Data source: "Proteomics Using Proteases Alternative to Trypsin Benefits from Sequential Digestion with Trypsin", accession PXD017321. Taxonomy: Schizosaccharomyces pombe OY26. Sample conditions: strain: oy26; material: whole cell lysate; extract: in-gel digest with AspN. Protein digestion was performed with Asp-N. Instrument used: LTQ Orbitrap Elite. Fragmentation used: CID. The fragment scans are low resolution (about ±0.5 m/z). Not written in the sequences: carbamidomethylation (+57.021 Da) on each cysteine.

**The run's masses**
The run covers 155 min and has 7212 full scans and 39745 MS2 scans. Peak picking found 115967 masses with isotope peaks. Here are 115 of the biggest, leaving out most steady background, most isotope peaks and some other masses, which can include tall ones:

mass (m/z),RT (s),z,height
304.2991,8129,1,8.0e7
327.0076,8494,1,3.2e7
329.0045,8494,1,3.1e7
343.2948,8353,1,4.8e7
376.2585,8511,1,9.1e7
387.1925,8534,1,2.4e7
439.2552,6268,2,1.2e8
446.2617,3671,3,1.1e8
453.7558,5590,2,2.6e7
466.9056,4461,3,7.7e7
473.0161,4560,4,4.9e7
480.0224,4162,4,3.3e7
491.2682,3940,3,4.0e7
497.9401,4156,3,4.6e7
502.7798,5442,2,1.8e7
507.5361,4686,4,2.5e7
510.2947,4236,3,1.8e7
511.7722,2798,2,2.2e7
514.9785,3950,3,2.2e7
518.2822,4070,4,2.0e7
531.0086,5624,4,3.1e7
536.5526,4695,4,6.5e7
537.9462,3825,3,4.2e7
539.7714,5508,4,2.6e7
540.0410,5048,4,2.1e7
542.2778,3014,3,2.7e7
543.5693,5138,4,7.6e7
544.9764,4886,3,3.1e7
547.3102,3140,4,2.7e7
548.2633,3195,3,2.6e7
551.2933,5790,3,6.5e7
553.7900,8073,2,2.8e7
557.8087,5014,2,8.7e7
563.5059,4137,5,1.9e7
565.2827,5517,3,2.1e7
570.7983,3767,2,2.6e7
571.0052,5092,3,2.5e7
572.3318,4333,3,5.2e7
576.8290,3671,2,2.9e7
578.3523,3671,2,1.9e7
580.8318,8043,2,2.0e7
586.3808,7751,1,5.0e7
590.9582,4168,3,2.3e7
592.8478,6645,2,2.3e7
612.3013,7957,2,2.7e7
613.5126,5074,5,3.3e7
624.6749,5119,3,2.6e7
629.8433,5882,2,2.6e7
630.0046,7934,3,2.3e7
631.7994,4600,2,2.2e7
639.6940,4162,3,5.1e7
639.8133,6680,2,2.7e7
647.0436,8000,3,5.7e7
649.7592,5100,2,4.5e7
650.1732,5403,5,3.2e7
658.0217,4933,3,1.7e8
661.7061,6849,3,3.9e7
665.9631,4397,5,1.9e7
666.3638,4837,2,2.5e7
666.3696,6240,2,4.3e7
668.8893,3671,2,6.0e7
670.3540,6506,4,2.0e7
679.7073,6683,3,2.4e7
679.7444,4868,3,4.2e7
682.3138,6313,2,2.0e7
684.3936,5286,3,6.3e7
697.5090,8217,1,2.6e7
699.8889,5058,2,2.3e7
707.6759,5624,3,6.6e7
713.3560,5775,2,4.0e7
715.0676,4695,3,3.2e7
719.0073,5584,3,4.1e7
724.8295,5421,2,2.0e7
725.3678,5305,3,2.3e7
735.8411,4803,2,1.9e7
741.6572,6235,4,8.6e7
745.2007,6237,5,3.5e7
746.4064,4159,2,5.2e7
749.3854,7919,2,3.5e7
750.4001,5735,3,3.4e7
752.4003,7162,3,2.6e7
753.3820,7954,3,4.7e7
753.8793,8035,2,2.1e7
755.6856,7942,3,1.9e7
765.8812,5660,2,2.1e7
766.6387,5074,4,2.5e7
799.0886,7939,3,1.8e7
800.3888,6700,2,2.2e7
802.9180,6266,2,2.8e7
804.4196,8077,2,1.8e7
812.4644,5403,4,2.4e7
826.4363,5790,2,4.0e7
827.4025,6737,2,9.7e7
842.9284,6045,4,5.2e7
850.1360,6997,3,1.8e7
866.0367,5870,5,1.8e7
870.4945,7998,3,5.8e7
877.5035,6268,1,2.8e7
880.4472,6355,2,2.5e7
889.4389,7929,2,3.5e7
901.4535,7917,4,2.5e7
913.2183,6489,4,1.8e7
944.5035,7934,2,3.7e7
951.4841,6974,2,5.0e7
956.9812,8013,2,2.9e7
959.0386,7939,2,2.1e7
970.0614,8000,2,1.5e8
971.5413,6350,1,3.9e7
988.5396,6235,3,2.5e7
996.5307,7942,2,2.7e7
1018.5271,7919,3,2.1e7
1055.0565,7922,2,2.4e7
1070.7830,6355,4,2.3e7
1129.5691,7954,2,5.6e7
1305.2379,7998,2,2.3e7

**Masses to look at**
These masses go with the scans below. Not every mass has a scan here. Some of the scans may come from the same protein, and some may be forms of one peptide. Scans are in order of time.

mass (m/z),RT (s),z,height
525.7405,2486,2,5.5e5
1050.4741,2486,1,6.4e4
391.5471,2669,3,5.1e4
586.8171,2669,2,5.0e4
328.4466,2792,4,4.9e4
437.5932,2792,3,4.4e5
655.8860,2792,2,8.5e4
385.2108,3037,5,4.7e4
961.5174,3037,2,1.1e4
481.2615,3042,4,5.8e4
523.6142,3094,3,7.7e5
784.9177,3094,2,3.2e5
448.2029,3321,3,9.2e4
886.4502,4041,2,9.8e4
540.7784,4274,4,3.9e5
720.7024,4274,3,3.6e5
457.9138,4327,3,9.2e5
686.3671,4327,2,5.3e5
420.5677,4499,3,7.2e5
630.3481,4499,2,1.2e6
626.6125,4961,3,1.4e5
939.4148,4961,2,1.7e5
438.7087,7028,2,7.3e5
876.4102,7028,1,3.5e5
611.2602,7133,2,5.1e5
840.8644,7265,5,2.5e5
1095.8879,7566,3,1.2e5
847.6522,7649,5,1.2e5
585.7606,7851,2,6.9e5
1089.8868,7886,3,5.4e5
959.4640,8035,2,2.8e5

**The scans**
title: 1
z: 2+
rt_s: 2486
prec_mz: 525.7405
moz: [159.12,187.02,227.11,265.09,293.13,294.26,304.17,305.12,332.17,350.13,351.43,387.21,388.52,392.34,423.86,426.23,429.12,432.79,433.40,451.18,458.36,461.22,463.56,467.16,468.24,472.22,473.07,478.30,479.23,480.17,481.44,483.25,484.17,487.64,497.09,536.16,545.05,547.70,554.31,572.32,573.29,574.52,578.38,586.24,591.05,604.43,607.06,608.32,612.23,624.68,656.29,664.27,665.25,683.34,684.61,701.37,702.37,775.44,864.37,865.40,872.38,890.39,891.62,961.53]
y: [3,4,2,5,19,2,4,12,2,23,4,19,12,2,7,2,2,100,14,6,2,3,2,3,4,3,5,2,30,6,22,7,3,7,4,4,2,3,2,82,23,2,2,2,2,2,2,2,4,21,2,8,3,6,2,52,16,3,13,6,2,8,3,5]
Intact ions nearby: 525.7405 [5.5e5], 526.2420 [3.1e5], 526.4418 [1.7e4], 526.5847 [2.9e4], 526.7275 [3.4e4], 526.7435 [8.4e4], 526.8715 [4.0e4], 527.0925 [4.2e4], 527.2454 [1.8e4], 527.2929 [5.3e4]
Sequences that fit:
  DAYEGKPEAA (almost certain)
Protein: Aromatic amino acid aminotransferase C56E4.03 (SPAC56E4.03, O14192)
Ion assignments: 387.21 (y4), 572.32 (y6), 701.37 (y7), 864.37 (y8), 432.79 (y8(2+)), 468.24 (y9(2+)), 187.02 (b2), 350.13 (b3), 479.23 (b4), 536.16 (b5), 664.27 (b6), 890.39 (b8), 961.53 (b9), 481.44 (b9(2+)), 554.31 (y6-18), 683.34 (y7-18), 332.17 (b3-18), 461.22 (b4-18), 872.38 (b8-18), 159.12 (a2), 451.18 (a4), 480.17 (b4+i), 573.29 (y6+i), 665.25 (b6+i), 702.37 (y7+i), 865.40 (y8+i)

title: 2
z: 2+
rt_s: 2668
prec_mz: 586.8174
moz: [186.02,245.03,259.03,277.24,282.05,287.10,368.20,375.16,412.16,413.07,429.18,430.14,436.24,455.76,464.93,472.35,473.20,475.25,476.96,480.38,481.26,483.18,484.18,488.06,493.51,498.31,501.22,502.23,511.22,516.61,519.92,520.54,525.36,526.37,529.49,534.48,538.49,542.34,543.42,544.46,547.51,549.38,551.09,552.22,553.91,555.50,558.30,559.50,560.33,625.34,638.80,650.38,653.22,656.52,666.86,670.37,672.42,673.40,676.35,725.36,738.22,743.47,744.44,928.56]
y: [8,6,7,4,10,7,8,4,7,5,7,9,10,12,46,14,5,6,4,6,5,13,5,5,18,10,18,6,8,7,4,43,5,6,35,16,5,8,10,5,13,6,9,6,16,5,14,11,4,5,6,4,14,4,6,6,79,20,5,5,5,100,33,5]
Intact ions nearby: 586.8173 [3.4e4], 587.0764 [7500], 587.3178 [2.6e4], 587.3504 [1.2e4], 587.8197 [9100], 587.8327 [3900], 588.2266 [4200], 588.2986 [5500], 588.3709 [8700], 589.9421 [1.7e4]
Sequences that fit:
  DEGKASPILRS (almost certain)
Protein: Uncharacterized protein C19F5.03 (SPBC19F5.03, O60162)
Ion assignments: 375.16 (y3), 672.42 (y6), 743.47 (y7), 436.24 (y8(2+)), 928.56 (y9), 464.93 (y9(2+)), 529.49 (y10(2+)), 430.14 (b4), 501.22 (b5), 534.48 (b10(2+)), 725.36 (y7-18), 520.54 (y10-18(2+)), 412.16 (b4-18), 483.18 (b5-18), 502.23 (b5+i), 673.40 (y6+i), 744.44 (y7+i)

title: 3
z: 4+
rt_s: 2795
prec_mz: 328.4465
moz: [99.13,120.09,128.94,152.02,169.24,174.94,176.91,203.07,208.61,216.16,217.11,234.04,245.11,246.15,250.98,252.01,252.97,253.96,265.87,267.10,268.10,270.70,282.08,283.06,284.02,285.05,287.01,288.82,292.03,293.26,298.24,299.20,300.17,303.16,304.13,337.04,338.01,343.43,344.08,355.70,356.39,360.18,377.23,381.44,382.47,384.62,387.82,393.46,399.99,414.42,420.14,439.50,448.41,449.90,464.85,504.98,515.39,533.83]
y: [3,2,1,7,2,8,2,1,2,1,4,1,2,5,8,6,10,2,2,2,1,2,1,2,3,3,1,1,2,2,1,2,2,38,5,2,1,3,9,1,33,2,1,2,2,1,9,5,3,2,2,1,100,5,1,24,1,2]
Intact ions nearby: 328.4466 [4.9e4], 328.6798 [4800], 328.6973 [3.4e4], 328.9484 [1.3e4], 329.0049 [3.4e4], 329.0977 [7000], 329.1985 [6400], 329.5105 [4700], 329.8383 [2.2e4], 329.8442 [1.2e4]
Sequences that fit:
  DTRVRPIGLGAR (almost certain)
Protein: Probable aminomethyltransferase, mitochondrial (gcv1, O14110)
Ion assignments: 174.94 (y1), 246.15 (y2), 303.16 (y3), 217.11 (b2), 448.41 (b8(2+)), 504.98 (b9(2+))

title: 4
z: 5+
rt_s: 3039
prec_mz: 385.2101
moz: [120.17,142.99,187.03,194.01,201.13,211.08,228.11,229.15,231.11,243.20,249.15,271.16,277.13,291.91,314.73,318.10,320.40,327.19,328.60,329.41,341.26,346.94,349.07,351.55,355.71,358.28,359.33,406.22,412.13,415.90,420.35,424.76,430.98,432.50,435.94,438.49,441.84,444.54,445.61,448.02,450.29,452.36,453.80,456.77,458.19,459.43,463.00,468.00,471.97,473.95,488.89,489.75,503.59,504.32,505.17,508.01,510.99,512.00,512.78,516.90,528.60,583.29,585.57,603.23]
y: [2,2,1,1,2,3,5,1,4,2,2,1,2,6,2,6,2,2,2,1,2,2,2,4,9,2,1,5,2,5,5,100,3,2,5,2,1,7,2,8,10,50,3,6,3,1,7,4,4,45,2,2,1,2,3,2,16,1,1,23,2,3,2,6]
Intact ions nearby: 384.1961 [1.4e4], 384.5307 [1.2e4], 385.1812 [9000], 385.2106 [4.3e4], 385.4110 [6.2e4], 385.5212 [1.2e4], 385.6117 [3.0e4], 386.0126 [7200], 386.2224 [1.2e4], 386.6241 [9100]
Sequences that fit:
  VQFEANEKQFKLRRE (highly likely)
  VQDEIRHRGDIVWSVL (less likely)
Different peptides fit this precursor.
Protein: Uncharacterized protein C19F5.03 (SPBC19F5.03, O60162)
Ion assignments, assuming the first: 424.76 (y6(2+)), 450.29 (y10(3+)), 516.90 (y12(3+)), 228.11 (b2), 504.32 (b4), 473.95 (b8(2+)), 510.99 (y12-18(3+) or y12-17(3+))

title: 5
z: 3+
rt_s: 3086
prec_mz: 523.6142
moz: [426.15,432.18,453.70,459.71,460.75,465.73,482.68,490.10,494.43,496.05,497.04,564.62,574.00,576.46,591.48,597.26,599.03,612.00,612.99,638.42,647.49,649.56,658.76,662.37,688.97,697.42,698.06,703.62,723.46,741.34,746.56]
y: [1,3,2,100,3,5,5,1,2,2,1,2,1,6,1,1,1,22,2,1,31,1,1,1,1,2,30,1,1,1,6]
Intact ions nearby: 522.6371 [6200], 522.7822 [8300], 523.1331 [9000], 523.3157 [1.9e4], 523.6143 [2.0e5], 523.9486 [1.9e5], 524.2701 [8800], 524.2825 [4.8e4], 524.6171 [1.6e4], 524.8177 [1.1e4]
Sequences that fit:
  SSTAASSSLKRTPLY (highly likely)
Protein: Probable aminomethyltransferase, mitochondrial (gcv1, O14110)
Ion assignments: 576.46 (y10(2+)), 612.00 (y11(2+)), 647.49 (y12(2+)), 432.18 (y12(3+)), 698.06 (y13(2+)), 465.73 (y13(3+))

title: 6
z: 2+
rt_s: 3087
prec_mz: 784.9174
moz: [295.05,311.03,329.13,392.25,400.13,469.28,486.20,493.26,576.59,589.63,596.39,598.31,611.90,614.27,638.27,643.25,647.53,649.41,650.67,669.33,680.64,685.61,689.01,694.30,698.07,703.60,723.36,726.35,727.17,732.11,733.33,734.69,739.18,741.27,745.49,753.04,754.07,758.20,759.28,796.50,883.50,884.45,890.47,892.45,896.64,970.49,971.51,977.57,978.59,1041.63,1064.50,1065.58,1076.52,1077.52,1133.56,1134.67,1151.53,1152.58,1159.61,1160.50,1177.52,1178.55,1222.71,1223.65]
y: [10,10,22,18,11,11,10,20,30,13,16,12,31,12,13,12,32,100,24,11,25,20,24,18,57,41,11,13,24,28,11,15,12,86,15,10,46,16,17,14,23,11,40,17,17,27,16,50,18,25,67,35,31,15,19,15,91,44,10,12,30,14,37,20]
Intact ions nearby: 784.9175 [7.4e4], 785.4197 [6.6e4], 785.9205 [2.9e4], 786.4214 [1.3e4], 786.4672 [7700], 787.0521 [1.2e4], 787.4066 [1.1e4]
The same neutral mass as scan 5, at another charge and at about the same time. Shared peaks include that scan's y10(2+), y11(2+), y12(2+) and y13(2+).
Sequences that fit:
  SSTAASSSLKRTPLY (almost certain)
Protein: Probable aminomethyltransferase, mitochondrial (gcv1, O14110)
Ion assignments: 295.05 (y2), 392.25 (y3), 493.26 (y4), 649.41 (y5), 890.47 (y7), 977.57 (y8), 1064.50 (y9), 1151.53 (y10), 576.59 (y10(2+)), 1222.71 (y11), 611.90 (y11(2+)), 647.53 (y12(2+)), 698.07 (y13(2+)), 741.27 (y14(2+)), 1076.52 (b11), 1177.52 (b12), 1133.56 (y10-18), 329.13 (b4-18), 400.13 (b5-18), 1159.61 (b12-18), 1160.50 (b12-17), 892.45 (a10), 978.59 (y8+i), 1065.58 (y9+i), 1077.52 (b11+i), 1134.67 (y10-18+i), 1152.58 (y10+i), 1178.55 (b12+i), 1223.65 (y11+i)

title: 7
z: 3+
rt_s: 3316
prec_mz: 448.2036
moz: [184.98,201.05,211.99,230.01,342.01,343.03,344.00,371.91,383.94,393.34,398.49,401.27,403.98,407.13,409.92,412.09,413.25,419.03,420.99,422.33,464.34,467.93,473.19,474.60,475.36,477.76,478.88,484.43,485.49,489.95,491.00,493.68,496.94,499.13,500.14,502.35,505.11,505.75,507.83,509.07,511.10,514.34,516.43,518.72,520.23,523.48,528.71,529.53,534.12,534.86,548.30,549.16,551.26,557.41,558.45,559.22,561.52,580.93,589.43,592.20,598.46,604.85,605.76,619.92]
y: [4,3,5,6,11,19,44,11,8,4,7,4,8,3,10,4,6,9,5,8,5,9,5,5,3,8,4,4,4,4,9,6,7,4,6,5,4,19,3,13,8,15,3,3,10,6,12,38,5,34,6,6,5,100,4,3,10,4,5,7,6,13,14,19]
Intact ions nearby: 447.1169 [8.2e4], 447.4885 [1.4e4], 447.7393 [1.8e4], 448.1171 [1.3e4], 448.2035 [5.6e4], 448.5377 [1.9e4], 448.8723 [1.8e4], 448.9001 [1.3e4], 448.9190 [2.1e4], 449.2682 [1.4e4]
Sequences that fit:
  DNPHIHYHYF (highly likely)
Protein: Uncharacterized protein C19F5.03 (SPBC19F5.03, O60162)
Ion assignments: 383.94 (y5(2+)), 509.07 (y7(2+)), 557.41 (y8(2+)), 230.01 (b2)

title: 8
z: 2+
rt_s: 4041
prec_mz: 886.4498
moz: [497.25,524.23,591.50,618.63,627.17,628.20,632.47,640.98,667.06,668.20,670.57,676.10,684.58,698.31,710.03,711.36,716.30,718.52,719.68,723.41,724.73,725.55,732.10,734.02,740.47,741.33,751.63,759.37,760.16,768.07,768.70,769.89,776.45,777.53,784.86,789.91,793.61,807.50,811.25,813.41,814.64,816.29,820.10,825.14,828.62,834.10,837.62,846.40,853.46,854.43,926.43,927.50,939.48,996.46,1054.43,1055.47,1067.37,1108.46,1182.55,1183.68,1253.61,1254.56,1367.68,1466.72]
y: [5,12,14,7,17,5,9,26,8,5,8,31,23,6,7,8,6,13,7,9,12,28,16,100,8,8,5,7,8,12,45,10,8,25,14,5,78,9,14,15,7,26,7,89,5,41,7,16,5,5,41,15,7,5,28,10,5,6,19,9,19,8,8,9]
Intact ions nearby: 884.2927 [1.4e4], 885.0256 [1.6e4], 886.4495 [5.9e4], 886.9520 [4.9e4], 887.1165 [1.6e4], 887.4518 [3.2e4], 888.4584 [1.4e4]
Sequences that fit:
  DAPGRTSQIQQANVSIS (almost certain)
Protein: V-type proton ATPase subunit a (vph1, O13742)
Ion assignments: 718.52 (y7), 846.40 (y8), 716.30 (y13(2+)), 793.61 (y15(2+)), 497.25 (b5), 813.41 (b8), 926.43 (b9), 1054.43 (b10), 1182.55 (b11), 1253.61 (b12), 1367.68 (b13), 1466.72 (b14), 734.02 (b14(2+)), 777.53 (b15(2+)), 834.10 (b16(2+)), 719.68 (y7+i), 927.50 (b9+i), 1055.47 (b10+i), 1183.68 (b11+i), 1254.56 (b12+i)

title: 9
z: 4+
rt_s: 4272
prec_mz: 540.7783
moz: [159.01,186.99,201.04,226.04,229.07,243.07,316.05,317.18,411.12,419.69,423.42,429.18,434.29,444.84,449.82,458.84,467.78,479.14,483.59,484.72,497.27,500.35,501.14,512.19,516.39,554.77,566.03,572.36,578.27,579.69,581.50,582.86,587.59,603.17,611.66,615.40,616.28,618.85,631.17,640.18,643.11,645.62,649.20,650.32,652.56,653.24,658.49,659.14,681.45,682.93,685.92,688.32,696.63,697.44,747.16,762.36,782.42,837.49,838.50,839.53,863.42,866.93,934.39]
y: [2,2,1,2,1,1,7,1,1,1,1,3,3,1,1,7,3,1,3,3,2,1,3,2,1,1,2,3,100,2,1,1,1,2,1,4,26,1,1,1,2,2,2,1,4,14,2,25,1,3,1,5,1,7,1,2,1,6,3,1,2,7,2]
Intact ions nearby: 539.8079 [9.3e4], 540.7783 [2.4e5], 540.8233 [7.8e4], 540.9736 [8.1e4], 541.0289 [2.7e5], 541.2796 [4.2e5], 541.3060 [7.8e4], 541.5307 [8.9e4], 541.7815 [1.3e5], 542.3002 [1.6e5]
Sequences that fit:
  DAEIPAINSWKKDSSNSGKL (highly likely)
Protein: Aromatic amino acid aminotransferase C56E4.03 (SPAC56E4.03, O14192)
Ion assignments: 578.27 (y16(3+)), 659.14 (y18(3+)), 186.99 (b2), 316.05 (b3), 429.18 (b4), 501.14 (y5-17)

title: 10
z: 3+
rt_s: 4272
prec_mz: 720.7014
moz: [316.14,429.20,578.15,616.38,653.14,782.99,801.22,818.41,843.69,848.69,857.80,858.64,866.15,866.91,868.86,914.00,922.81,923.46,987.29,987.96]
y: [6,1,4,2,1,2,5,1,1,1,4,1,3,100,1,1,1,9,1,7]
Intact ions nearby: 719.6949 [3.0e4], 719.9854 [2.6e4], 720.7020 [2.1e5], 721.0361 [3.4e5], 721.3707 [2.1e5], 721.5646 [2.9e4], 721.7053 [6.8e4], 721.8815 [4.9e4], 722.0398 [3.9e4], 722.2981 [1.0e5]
Sequences that fit:
  DAEIPAINSWKKDSSNSGKL (highly likely)
Protein: Aromatic amino acid aminotransferase C56E4.03 (SPAC56E4.03, O14192)
Ion assignments: 866.91 (y16(2+)), 578.15 (y16(3+)), 923.46 (y17(2+)), 987.96 (y18(2+)), 316.14 (b3)

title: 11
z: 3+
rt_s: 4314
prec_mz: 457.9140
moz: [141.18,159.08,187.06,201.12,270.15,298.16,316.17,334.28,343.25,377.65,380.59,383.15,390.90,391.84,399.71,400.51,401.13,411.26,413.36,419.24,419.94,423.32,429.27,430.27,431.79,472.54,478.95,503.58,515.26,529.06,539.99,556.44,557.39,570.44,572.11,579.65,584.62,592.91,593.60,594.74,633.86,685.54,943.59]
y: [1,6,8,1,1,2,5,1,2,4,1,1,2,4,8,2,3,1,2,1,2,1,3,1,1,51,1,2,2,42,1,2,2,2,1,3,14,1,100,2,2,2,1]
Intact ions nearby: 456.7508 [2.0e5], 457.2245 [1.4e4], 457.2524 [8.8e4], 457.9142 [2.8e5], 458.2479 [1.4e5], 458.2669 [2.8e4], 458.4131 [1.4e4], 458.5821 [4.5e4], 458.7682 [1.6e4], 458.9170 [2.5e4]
Against scan 10, the neutral mass is about 788.36 Da lighter. The peaks in common include that scan's b3. Shifted by that mass, divided by the ion's charge: that scan's y16(2+) to 472.54 (y8(2+) here), y17(2+) to 529.06 (y9(2+) here), y18(2+) to 593.60 (y10(2+) here).
Sequences that fit:
  DAEIPAINSWKK (highly likely)
Protein: Aromatic amino acid aminotransferase C56E4.03 (SPAC56E4.03, O14192)
Ion assignments: 472.54 (y8(2+)), 529.06 (y9(2+)), 593.60 (y10(2+)), 187.06 (b2), 316.17 (b3), 429.27 (b4), 584.62 (y10-18(2+)), 298.16 (b3-18), 430.27 (b4+i)

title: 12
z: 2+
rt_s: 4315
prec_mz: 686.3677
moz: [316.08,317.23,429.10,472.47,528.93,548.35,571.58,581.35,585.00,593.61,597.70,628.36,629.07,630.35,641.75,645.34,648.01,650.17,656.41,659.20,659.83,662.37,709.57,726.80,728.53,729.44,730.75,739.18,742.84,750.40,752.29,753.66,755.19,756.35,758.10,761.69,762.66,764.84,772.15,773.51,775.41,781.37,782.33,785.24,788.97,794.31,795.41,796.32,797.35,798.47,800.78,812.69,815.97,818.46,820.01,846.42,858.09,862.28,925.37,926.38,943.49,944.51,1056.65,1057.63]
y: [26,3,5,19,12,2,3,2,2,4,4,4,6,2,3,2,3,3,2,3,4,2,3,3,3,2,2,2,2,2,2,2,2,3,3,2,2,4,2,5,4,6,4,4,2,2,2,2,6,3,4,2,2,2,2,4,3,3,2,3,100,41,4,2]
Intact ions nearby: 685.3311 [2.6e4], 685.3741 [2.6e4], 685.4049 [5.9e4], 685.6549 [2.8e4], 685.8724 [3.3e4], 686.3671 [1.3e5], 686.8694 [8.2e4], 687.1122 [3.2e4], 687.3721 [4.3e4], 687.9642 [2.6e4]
Same neutral mass as scan 11, in a different charge state and at about the same time. Recurring here: scan 11's b3, b4, y8(2+) and y9(2+).
Sequences that fit:
  DAEIPAINSWKK (almost certain)
Protein: Aromatic amino acid aminotransferase C56E4.03 (SPAC56E4.03, O14192)
Ion assignments: 548.35 (y4), 662.37 (y5), 775.41 (y6), 846.42 (y7), 943.49 (y8), 472.47 (y8(2+)), 1056.65 (y9), 528.93 (y9(2+)), 316.08 (b3), 429.10 (b4), 645.34 (y5-17), 944.51 (y8+i), 1057.63 (y9+i)

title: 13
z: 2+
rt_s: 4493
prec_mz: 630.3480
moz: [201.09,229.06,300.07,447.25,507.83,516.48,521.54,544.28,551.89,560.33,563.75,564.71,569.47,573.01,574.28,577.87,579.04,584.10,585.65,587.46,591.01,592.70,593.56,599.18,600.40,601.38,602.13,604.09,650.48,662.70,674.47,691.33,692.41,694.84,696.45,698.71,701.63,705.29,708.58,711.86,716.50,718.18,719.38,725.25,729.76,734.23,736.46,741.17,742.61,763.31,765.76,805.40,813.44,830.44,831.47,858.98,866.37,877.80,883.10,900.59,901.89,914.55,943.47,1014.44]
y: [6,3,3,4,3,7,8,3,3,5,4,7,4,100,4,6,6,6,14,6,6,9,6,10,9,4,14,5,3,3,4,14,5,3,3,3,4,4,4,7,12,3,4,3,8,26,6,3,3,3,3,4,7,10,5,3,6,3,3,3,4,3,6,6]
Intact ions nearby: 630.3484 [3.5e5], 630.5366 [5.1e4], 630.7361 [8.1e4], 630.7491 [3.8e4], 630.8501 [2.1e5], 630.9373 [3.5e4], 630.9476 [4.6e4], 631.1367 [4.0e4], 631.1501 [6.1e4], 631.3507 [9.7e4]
Sequences that fit:
  DIALRMLTNRG (almost certain)
Protein: Aromatic amino acid aminotransferase C56E4.03 (SPAC56E4.03, O14192)
Ion assignments: 447.25 (y4), 560.33 (y5), 691.33 (y6), 573.01 (y10(2+)), 229.06 (b2), 300.07 (b3), 569.47 (b5), 813.44 (b7), 914.55 (b8), 592.70 (b10(2+)), 830.44 (y7-17), 943.47 (y8-17), 201.09 (a2), 692.41 (y6+i), 831.47 (y7-17+i)

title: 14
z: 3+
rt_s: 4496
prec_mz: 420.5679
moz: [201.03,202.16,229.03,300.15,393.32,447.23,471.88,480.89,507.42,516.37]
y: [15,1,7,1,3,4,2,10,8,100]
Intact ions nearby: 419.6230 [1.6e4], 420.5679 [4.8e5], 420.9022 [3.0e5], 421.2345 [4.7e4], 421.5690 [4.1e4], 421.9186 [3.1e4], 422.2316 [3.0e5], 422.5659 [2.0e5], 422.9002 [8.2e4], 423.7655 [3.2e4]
The same neutral mass as scan 13, in a different charge state and at about the same time. Recurring here: scan 13's b2, b3 and y4.
Sequences that fit:
  DIALRMLTNRG (highly likely)
Protein: Aromatic amino acid aminotransferase C56E4.03 (SPAC56E4.03, O14192)
Ion assignments: 447.23 (y4), 480.89 (y8(2+)), 516.37 (y9(2+)), 229.03 (b2), 300.15 (b3), 507.42 (y9-18(2+)), 201.03 (a2)

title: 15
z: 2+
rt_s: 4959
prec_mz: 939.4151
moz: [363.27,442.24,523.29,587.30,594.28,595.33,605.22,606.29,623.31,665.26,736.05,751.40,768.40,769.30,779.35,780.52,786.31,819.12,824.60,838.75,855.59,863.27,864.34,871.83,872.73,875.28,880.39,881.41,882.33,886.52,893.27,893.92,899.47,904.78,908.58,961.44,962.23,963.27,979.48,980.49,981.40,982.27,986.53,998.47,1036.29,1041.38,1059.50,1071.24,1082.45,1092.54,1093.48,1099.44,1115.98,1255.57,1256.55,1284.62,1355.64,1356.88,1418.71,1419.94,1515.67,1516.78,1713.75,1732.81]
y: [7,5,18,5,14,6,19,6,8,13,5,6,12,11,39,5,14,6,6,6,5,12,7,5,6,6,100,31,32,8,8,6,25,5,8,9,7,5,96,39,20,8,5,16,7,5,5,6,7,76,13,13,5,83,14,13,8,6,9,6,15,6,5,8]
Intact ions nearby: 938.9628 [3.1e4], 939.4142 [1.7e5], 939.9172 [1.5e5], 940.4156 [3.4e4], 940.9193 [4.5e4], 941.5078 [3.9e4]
Sequences that fit:
  DENTYYIVTNAACSEK (almost certain)
Protein: Probable aminomethyltransferase, mitochondrial (gcv1, O14110)
Ion assignments: 363.27 (y3), 523.29 (y4), 594.28 (y5), 665.26 (y6), 779.35 (y7), 880.39 (y8), 979.48 (y9), 1092.54 (y10), 1255.57 (y11), 1418.71 (y12), 623.31 (b5), 786.31 (b6), 899.47 (b7), 998.47 (b8), 1099.44 (b9), 1284.62 (b11), 1355.64 (b12), 1515.67 (b13), 961.44 (y9-18), 751.40 (y13-18(2+)), 442.24 (b4-18), 605.22 (b5-18), 768.40 (b6-18), 882.33 (b7-17), 1082.45 (b9-17), 1713.75 (b15-18), 780.52 (y7+i), 881.41 (y8+i), 980.49 (y9+i), 1093.48 (y10+i), 1256.55 (y11+i), 1516.78 (b13+i)

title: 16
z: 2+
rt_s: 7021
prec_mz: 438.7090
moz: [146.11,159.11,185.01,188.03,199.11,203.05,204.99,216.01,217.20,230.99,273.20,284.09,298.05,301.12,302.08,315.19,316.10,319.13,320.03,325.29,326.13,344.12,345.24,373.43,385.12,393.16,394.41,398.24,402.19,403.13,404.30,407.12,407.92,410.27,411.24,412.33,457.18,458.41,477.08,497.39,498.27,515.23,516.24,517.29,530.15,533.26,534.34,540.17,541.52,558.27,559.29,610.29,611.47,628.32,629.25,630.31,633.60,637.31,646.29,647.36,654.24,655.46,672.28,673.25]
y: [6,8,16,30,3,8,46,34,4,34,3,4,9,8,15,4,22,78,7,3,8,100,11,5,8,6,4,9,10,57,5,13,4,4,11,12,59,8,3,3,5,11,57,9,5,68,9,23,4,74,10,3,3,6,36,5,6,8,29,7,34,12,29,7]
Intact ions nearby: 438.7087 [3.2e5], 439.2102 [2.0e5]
Sequences that fit:
  DDILTNW (almost certain)
Protein: Aromatic amino acid aminotransferase C56E4.03 (SPAC56E4.03, O14192)
Ion assignments: 204.99 (y1), 319.13 (y2), 533.26 (y4), 646.29 (y5), 230.99 (b2), 344.12 (b3), 457.18 (b4), 558.27 (b5), 672.28 (b6), 301.12 (y2-18), 302.08 (y2-17), 402.19 (y3-18), 515.23 (y4-18), 628.32 (y5-18), 326.13 (b3-18), 540.17 (b5-18), 654.24 (b6-18), 203.05 (a2), 316.10 (a3), 159.11 (immonium W), 534.34 (y4+i), 559.29 (b5+i), 647.36 (y5+i), 673.25 (b6+i)

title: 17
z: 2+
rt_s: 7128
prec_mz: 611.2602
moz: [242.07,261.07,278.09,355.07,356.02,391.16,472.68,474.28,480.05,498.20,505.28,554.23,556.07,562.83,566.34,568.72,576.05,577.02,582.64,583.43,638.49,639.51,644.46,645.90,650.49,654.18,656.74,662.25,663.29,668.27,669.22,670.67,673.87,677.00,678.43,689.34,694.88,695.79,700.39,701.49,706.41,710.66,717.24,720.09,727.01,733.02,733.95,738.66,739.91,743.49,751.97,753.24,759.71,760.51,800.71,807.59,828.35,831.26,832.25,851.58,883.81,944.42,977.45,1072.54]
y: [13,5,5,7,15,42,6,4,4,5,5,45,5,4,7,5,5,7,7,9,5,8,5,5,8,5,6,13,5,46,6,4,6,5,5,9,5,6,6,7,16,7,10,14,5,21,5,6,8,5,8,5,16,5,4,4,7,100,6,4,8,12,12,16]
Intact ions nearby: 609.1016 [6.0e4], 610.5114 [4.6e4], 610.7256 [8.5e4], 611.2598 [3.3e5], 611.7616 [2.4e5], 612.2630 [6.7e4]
Sequences that fit:
  DEPYYYLQM (almost certain)
Protein: Aromatic amino acid aminotransferase C56E4.03 (SPAC56E4.03, O14192)
Ion assignments: 278.09 (y2), 391.16 (y3), 554.23 (y4), 717.24 (y5), 977.45 (y7), 505.28 (b4), 668.27 (b5), 831.26 (b6), 944.42 (b7), 1072.54 (b8), 261.07 (y2-17), 700.39 (y5-17), 669.22 (b5+i), 832.25 (b6+i)

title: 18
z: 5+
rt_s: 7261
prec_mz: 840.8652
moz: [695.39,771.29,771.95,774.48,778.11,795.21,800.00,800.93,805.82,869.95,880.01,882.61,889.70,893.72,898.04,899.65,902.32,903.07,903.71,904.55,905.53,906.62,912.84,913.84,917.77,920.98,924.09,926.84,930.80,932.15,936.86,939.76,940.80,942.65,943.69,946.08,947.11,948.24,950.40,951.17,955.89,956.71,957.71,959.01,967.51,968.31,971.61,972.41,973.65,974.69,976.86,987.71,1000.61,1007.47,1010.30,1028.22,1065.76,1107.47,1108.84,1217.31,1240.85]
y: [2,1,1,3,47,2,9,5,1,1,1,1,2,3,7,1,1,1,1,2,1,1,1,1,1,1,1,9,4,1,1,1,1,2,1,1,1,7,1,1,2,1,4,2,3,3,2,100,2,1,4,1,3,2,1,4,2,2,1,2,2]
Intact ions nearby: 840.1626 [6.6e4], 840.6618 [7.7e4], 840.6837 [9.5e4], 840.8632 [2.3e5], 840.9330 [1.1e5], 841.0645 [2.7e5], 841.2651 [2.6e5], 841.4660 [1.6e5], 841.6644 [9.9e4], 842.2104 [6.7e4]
Sequences that fit: no peptide assigned

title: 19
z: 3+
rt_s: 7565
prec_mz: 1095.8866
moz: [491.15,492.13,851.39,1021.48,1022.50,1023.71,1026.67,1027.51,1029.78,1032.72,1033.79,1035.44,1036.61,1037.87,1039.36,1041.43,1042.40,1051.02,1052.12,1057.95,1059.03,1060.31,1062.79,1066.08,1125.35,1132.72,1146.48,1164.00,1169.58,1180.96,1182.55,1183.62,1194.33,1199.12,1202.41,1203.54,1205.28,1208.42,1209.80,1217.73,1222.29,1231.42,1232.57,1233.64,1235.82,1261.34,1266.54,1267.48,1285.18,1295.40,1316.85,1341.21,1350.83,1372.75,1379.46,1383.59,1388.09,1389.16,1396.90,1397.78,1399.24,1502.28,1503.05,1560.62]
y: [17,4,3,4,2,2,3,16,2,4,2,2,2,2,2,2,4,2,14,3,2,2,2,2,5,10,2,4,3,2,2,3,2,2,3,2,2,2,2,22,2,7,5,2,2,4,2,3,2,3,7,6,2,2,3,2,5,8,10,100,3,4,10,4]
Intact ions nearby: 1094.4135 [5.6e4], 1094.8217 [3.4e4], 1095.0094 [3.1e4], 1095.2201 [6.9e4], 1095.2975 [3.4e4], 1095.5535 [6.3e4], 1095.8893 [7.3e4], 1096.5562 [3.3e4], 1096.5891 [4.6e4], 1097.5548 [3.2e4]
Sequences that fit:
  DSILVEKYSFPSALQ[Deamidated]SMRPLGLSCIPIDM[Oxidation] with an M+1 precursor (highly likely)
Protein: Aromatic amino acid aminotransferase C56E4.03 (SPAC56E4.03, O14192)
Ion assignments: 491.15 (y4), 851.39 (y7), 1021.48 (y9), 1052.12 (y19(2+)), 1035.44 (b9), 1182.55 (b10), 1027.51 (b18(2+)), 1132.72 (b20(2+)), 1217.73 (b22(2+)), 1261.34 (b23(2+)), 1341.21 (b24(2+)), 1397.78 (b25(2+)), 1503.05 (b27(2+)), 1389.16 (b25-17(2+) or b25-18(2+)), 492.13 (y4+i), 1022.50 (y9+i)

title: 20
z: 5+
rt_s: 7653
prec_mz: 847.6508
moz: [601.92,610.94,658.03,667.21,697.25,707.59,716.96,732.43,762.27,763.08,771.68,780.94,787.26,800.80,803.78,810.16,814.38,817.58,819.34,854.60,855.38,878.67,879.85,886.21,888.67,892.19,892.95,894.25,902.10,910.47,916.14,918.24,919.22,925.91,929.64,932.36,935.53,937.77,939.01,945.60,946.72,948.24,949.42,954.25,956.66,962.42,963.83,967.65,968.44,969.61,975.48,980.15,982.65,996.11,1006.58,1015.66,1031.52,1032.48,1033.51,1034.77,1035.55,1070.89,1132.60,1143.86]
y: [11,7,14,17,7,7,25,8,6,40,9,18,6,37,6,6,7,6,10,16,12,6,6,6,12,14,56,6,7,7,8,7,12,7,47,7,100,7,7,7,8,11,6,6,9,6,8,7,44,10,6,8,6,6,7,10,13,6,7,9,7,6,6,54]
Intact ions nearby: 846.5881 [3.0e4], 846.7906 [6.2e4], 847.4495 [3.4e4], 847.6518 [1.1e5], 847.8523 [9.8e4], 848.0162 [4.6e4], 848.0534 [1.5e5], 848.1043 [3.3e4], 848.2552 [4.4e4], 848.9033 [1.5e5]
Sequences that fit:
  SPSLFRSEEVSLVQLYLPTESARPIMSALGELSTIHFK with an M+1 precursor (less likely)
  SPSLFRSEEVSLVQ[Deamidated]LYLPTESARPIMSALGELSTIHFK (less likely)
Protein: V-type proton ATPase subunit a (vph1, O13742), if the peptide is right
Ion assignments, assuming the first: 732.43 (y6), 1031.52 (y9), 854.60 (y23(3+)), 1034.77 (y28(3+)), 1033.51 (b9), 1132.60 (b10), 667.21 (b12(2+)), 1032.48 (y9+i)

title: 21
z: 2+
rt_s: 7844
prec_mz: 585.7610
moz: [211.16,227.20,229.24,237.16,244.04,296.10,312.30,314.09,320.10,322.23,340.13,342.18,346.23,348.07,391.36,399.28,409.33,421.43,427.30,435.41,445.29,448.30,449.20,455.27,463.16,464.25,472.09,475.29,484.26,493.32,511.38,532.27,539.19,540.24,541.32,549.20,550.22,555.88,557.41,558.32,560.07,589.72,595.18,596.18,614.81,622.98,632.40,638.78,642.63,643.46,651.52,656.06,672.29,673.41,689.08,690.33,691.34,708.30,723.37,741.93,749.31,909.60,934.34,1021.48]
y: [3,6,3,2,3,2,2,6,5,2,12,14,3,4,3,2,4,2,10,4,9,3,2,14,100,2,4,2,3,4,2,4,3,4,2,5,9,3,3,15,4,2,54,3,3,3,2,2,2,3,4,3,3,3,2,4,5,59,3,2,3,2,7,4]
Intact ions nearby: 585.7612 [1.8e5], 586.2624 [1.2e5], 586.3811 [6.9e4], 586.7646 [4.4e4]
Sequences that fit:
  DQFGFLPESM (almost certain)
Protein: Aromatic amino acid aminotransferase C56E4.03 (SPAC56E4.03, O14192)
Ion assignments: 237.16 (y2), 463.16 (y4), 723.37 (y6), 244.04 (b2), 448.30 (b4), 595.18 (b5), 708.30 (b6), 934.34 (b8), 1021.48 (b9), 348.07 (y3-18), 445.29 (y4-18), 558.32 (y5-18), 690.33 (b6-18), 691.34 (b6-17), 464.25 (y4+i), 596.18 (b5+i)

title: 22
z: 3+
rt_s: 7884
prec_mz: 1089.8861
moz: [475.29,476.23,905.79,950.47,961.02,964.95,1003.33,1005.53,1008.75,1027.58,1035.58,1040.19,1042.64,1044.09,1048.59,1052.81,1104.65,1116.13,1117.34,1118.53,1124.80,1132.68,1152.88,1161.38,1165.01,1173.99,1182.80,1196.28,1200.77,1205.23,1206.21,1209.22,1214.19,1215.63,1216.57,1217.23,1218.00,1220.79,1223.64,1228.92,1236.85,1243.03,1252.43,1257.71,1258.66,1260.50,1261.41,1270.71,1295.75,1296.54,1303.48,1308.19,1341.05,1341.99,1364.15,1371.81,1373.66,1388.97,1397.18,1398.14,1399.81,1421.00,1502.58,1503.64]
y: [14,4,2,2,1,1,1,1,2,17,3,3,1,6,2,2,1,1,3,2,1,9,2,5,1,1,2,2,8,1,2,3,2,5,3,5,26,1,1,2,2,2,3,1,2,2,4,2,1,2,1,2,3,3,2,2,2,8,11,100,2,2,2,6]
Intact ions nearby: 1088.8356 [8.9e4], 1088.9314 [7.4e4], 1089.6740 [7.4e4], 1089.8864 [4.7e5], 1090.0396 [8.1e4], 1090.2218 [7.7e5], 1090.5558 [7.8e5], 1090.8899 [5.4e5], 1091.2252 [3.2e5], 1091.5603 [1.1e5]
Sequences that fit:
  DSILVEKYSFPSALQSMRPLGLSCIPIDM (highly likely)
Protein: Aromatic amino acid aminotransferase C56E4.03 (SPAC56E4.03, O14192)
Ion assignments: 475.29 (y4), 1215.63 (y11), 1371.81 (y12), 1117.34 (y20(2+)), 1035.58 (b9), 1217.23 (b22(2+)), 1341.05 (b24(2+)), 1397.18 (b25(2+)), 476.23 (y4+i), 1216.57 (y11+i)

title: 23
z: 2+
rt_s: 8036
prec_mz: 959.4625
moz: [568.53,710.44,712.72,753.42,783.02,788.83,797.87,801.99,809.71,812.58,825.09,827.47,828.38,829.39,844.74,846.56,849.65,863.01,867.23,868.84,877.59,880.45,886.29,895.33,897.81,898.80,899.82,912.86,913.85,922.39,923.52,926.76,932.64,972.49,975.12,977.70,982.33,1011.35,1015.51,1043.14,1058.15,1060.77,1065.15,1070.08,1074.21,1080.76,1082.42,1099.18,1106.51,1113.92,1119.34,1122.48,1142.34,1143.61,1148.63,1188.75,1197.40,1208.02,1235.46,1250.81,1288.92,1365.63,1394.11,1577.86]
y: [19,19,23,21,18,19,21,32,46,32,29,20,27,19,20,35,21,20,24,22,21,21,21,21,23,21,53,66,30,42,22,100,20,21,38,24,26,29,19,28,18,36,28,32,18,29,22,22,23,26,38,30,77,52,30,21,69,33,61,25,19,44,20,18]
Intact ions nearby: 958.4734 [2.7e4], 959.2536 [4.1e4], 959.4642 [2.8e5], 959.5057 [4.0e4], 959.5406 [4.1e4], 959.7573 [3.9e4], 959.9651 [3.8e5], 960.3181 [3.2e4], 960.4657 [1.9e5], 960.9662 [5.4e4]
Sequences that fit: unassigned

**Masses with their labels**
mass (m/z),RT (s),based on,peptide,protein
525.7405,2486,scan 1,DAYEGKPEAA,SPAC56E4.03
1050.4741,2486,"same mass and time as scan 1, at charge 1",DAYEGKPEAA,SPAC56E4.03
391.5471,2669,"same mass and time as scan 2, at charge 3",DEGKASPILRS,SPBC19F5.03
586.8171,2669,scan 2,DEGKASPILRS,SPBC19F5.03
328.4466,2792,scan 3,DTRVRPIGLGAR,gcv1
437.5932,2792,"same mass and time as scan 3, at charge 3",DTRVRPIGLGAR,gcv1
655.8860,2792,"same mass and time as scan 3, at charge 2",DTRVRPIGLGAR,gcv1
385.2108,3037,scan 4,VQFEANEKQFKLRRE,SPBC19F5.03
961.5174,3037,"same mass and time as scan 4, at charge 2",VQFEANEKQFKLRRE,SPBC19F5.03
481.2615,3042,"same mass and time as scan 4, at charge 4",VQFEANEKQFKLRRE,SPBC19F5.03
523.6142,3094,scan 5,SSTAASSSLKRTPLY,gcv1
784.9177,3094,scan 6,SSTAASSSLKRTPLY,gcv1
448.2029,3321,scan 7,DNPHIHYHYF,SPBC19F5.03
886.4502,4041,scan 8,DAPGRTSQIQQANVSIS,vph1
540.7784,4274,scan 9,DAEIPAINSWKKDSSNSGKL,SPAC56E4.03
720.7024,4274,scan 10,DAEIPAINSWKKDSSNSGKL,SPAC56E4.03
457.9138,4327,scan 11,DAEIPAINSWKK,SPAC56E4.03
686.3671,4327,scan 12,DAEIPAINSWKK,SPAC56E4.03
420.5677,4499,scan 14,DIALRMLTNRG,SPAC56E4.03
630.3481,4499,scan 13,DIALRMLTNRG,SPAC56E4.03
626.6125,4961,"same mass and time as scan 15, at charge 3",DENTYYIVTNAACSEK,gcv1
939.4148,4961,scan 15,DENTYYIVTNAACSEK,gcv1
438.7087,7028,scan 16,DDILTNW,SPAC56E4.03
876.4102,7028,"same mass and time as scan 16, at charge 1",DDILTNW,SPAC56E4.03
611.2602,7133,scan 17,DEPYYYLQM,SPAC56E4.03
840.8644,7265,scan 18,no label,-
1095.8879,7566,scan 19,DSILVEKYSFPSALQ[Deamidated]SMRPLGLSCIPIDM[Oxidation] with an M+1 precursor,SPAC56E4.03
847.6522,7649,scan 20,SPSLFRSEEVSLVQLYLPTESARPIMSALGELSTIHFK with an M+1 precursor (only a guess),"vph1, if the peptide is right"
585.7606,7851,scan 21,DQFGFLPESM,SPAC56E4.03
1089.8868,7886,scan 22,DSILVEKYSFPSALQSMRPLGLSCIPIDM,SPAC56E4.03
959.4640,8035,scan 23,no label,-

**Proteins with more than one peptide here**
- Scans 1, 9, 10, 11, 12, 13, 14, 16, 17, 19, 21 and 22: 8 peptides of Aromatic amino acid aminotransferase C56E4.03 (SPAC56E4.03, O14192). These scans cover residues 57-76, 140-196 and 245-263 of its 474 residues.
- Scans 2, 4 and 7: 3 peptides of Uncharacterized protein C19F5.03 (SPBC19F5.03, O60162). These scans cover residues 2-16, 133-143 and 318-327 of its 598 residues.
- Scans 3, 5, 6 and 15: 3 peptides of Probable aminomethyltransferase, mitochondrial (gcv1, O14110). These scans cover residues 14-28, 126-141 and 237-248 of its 387 residues.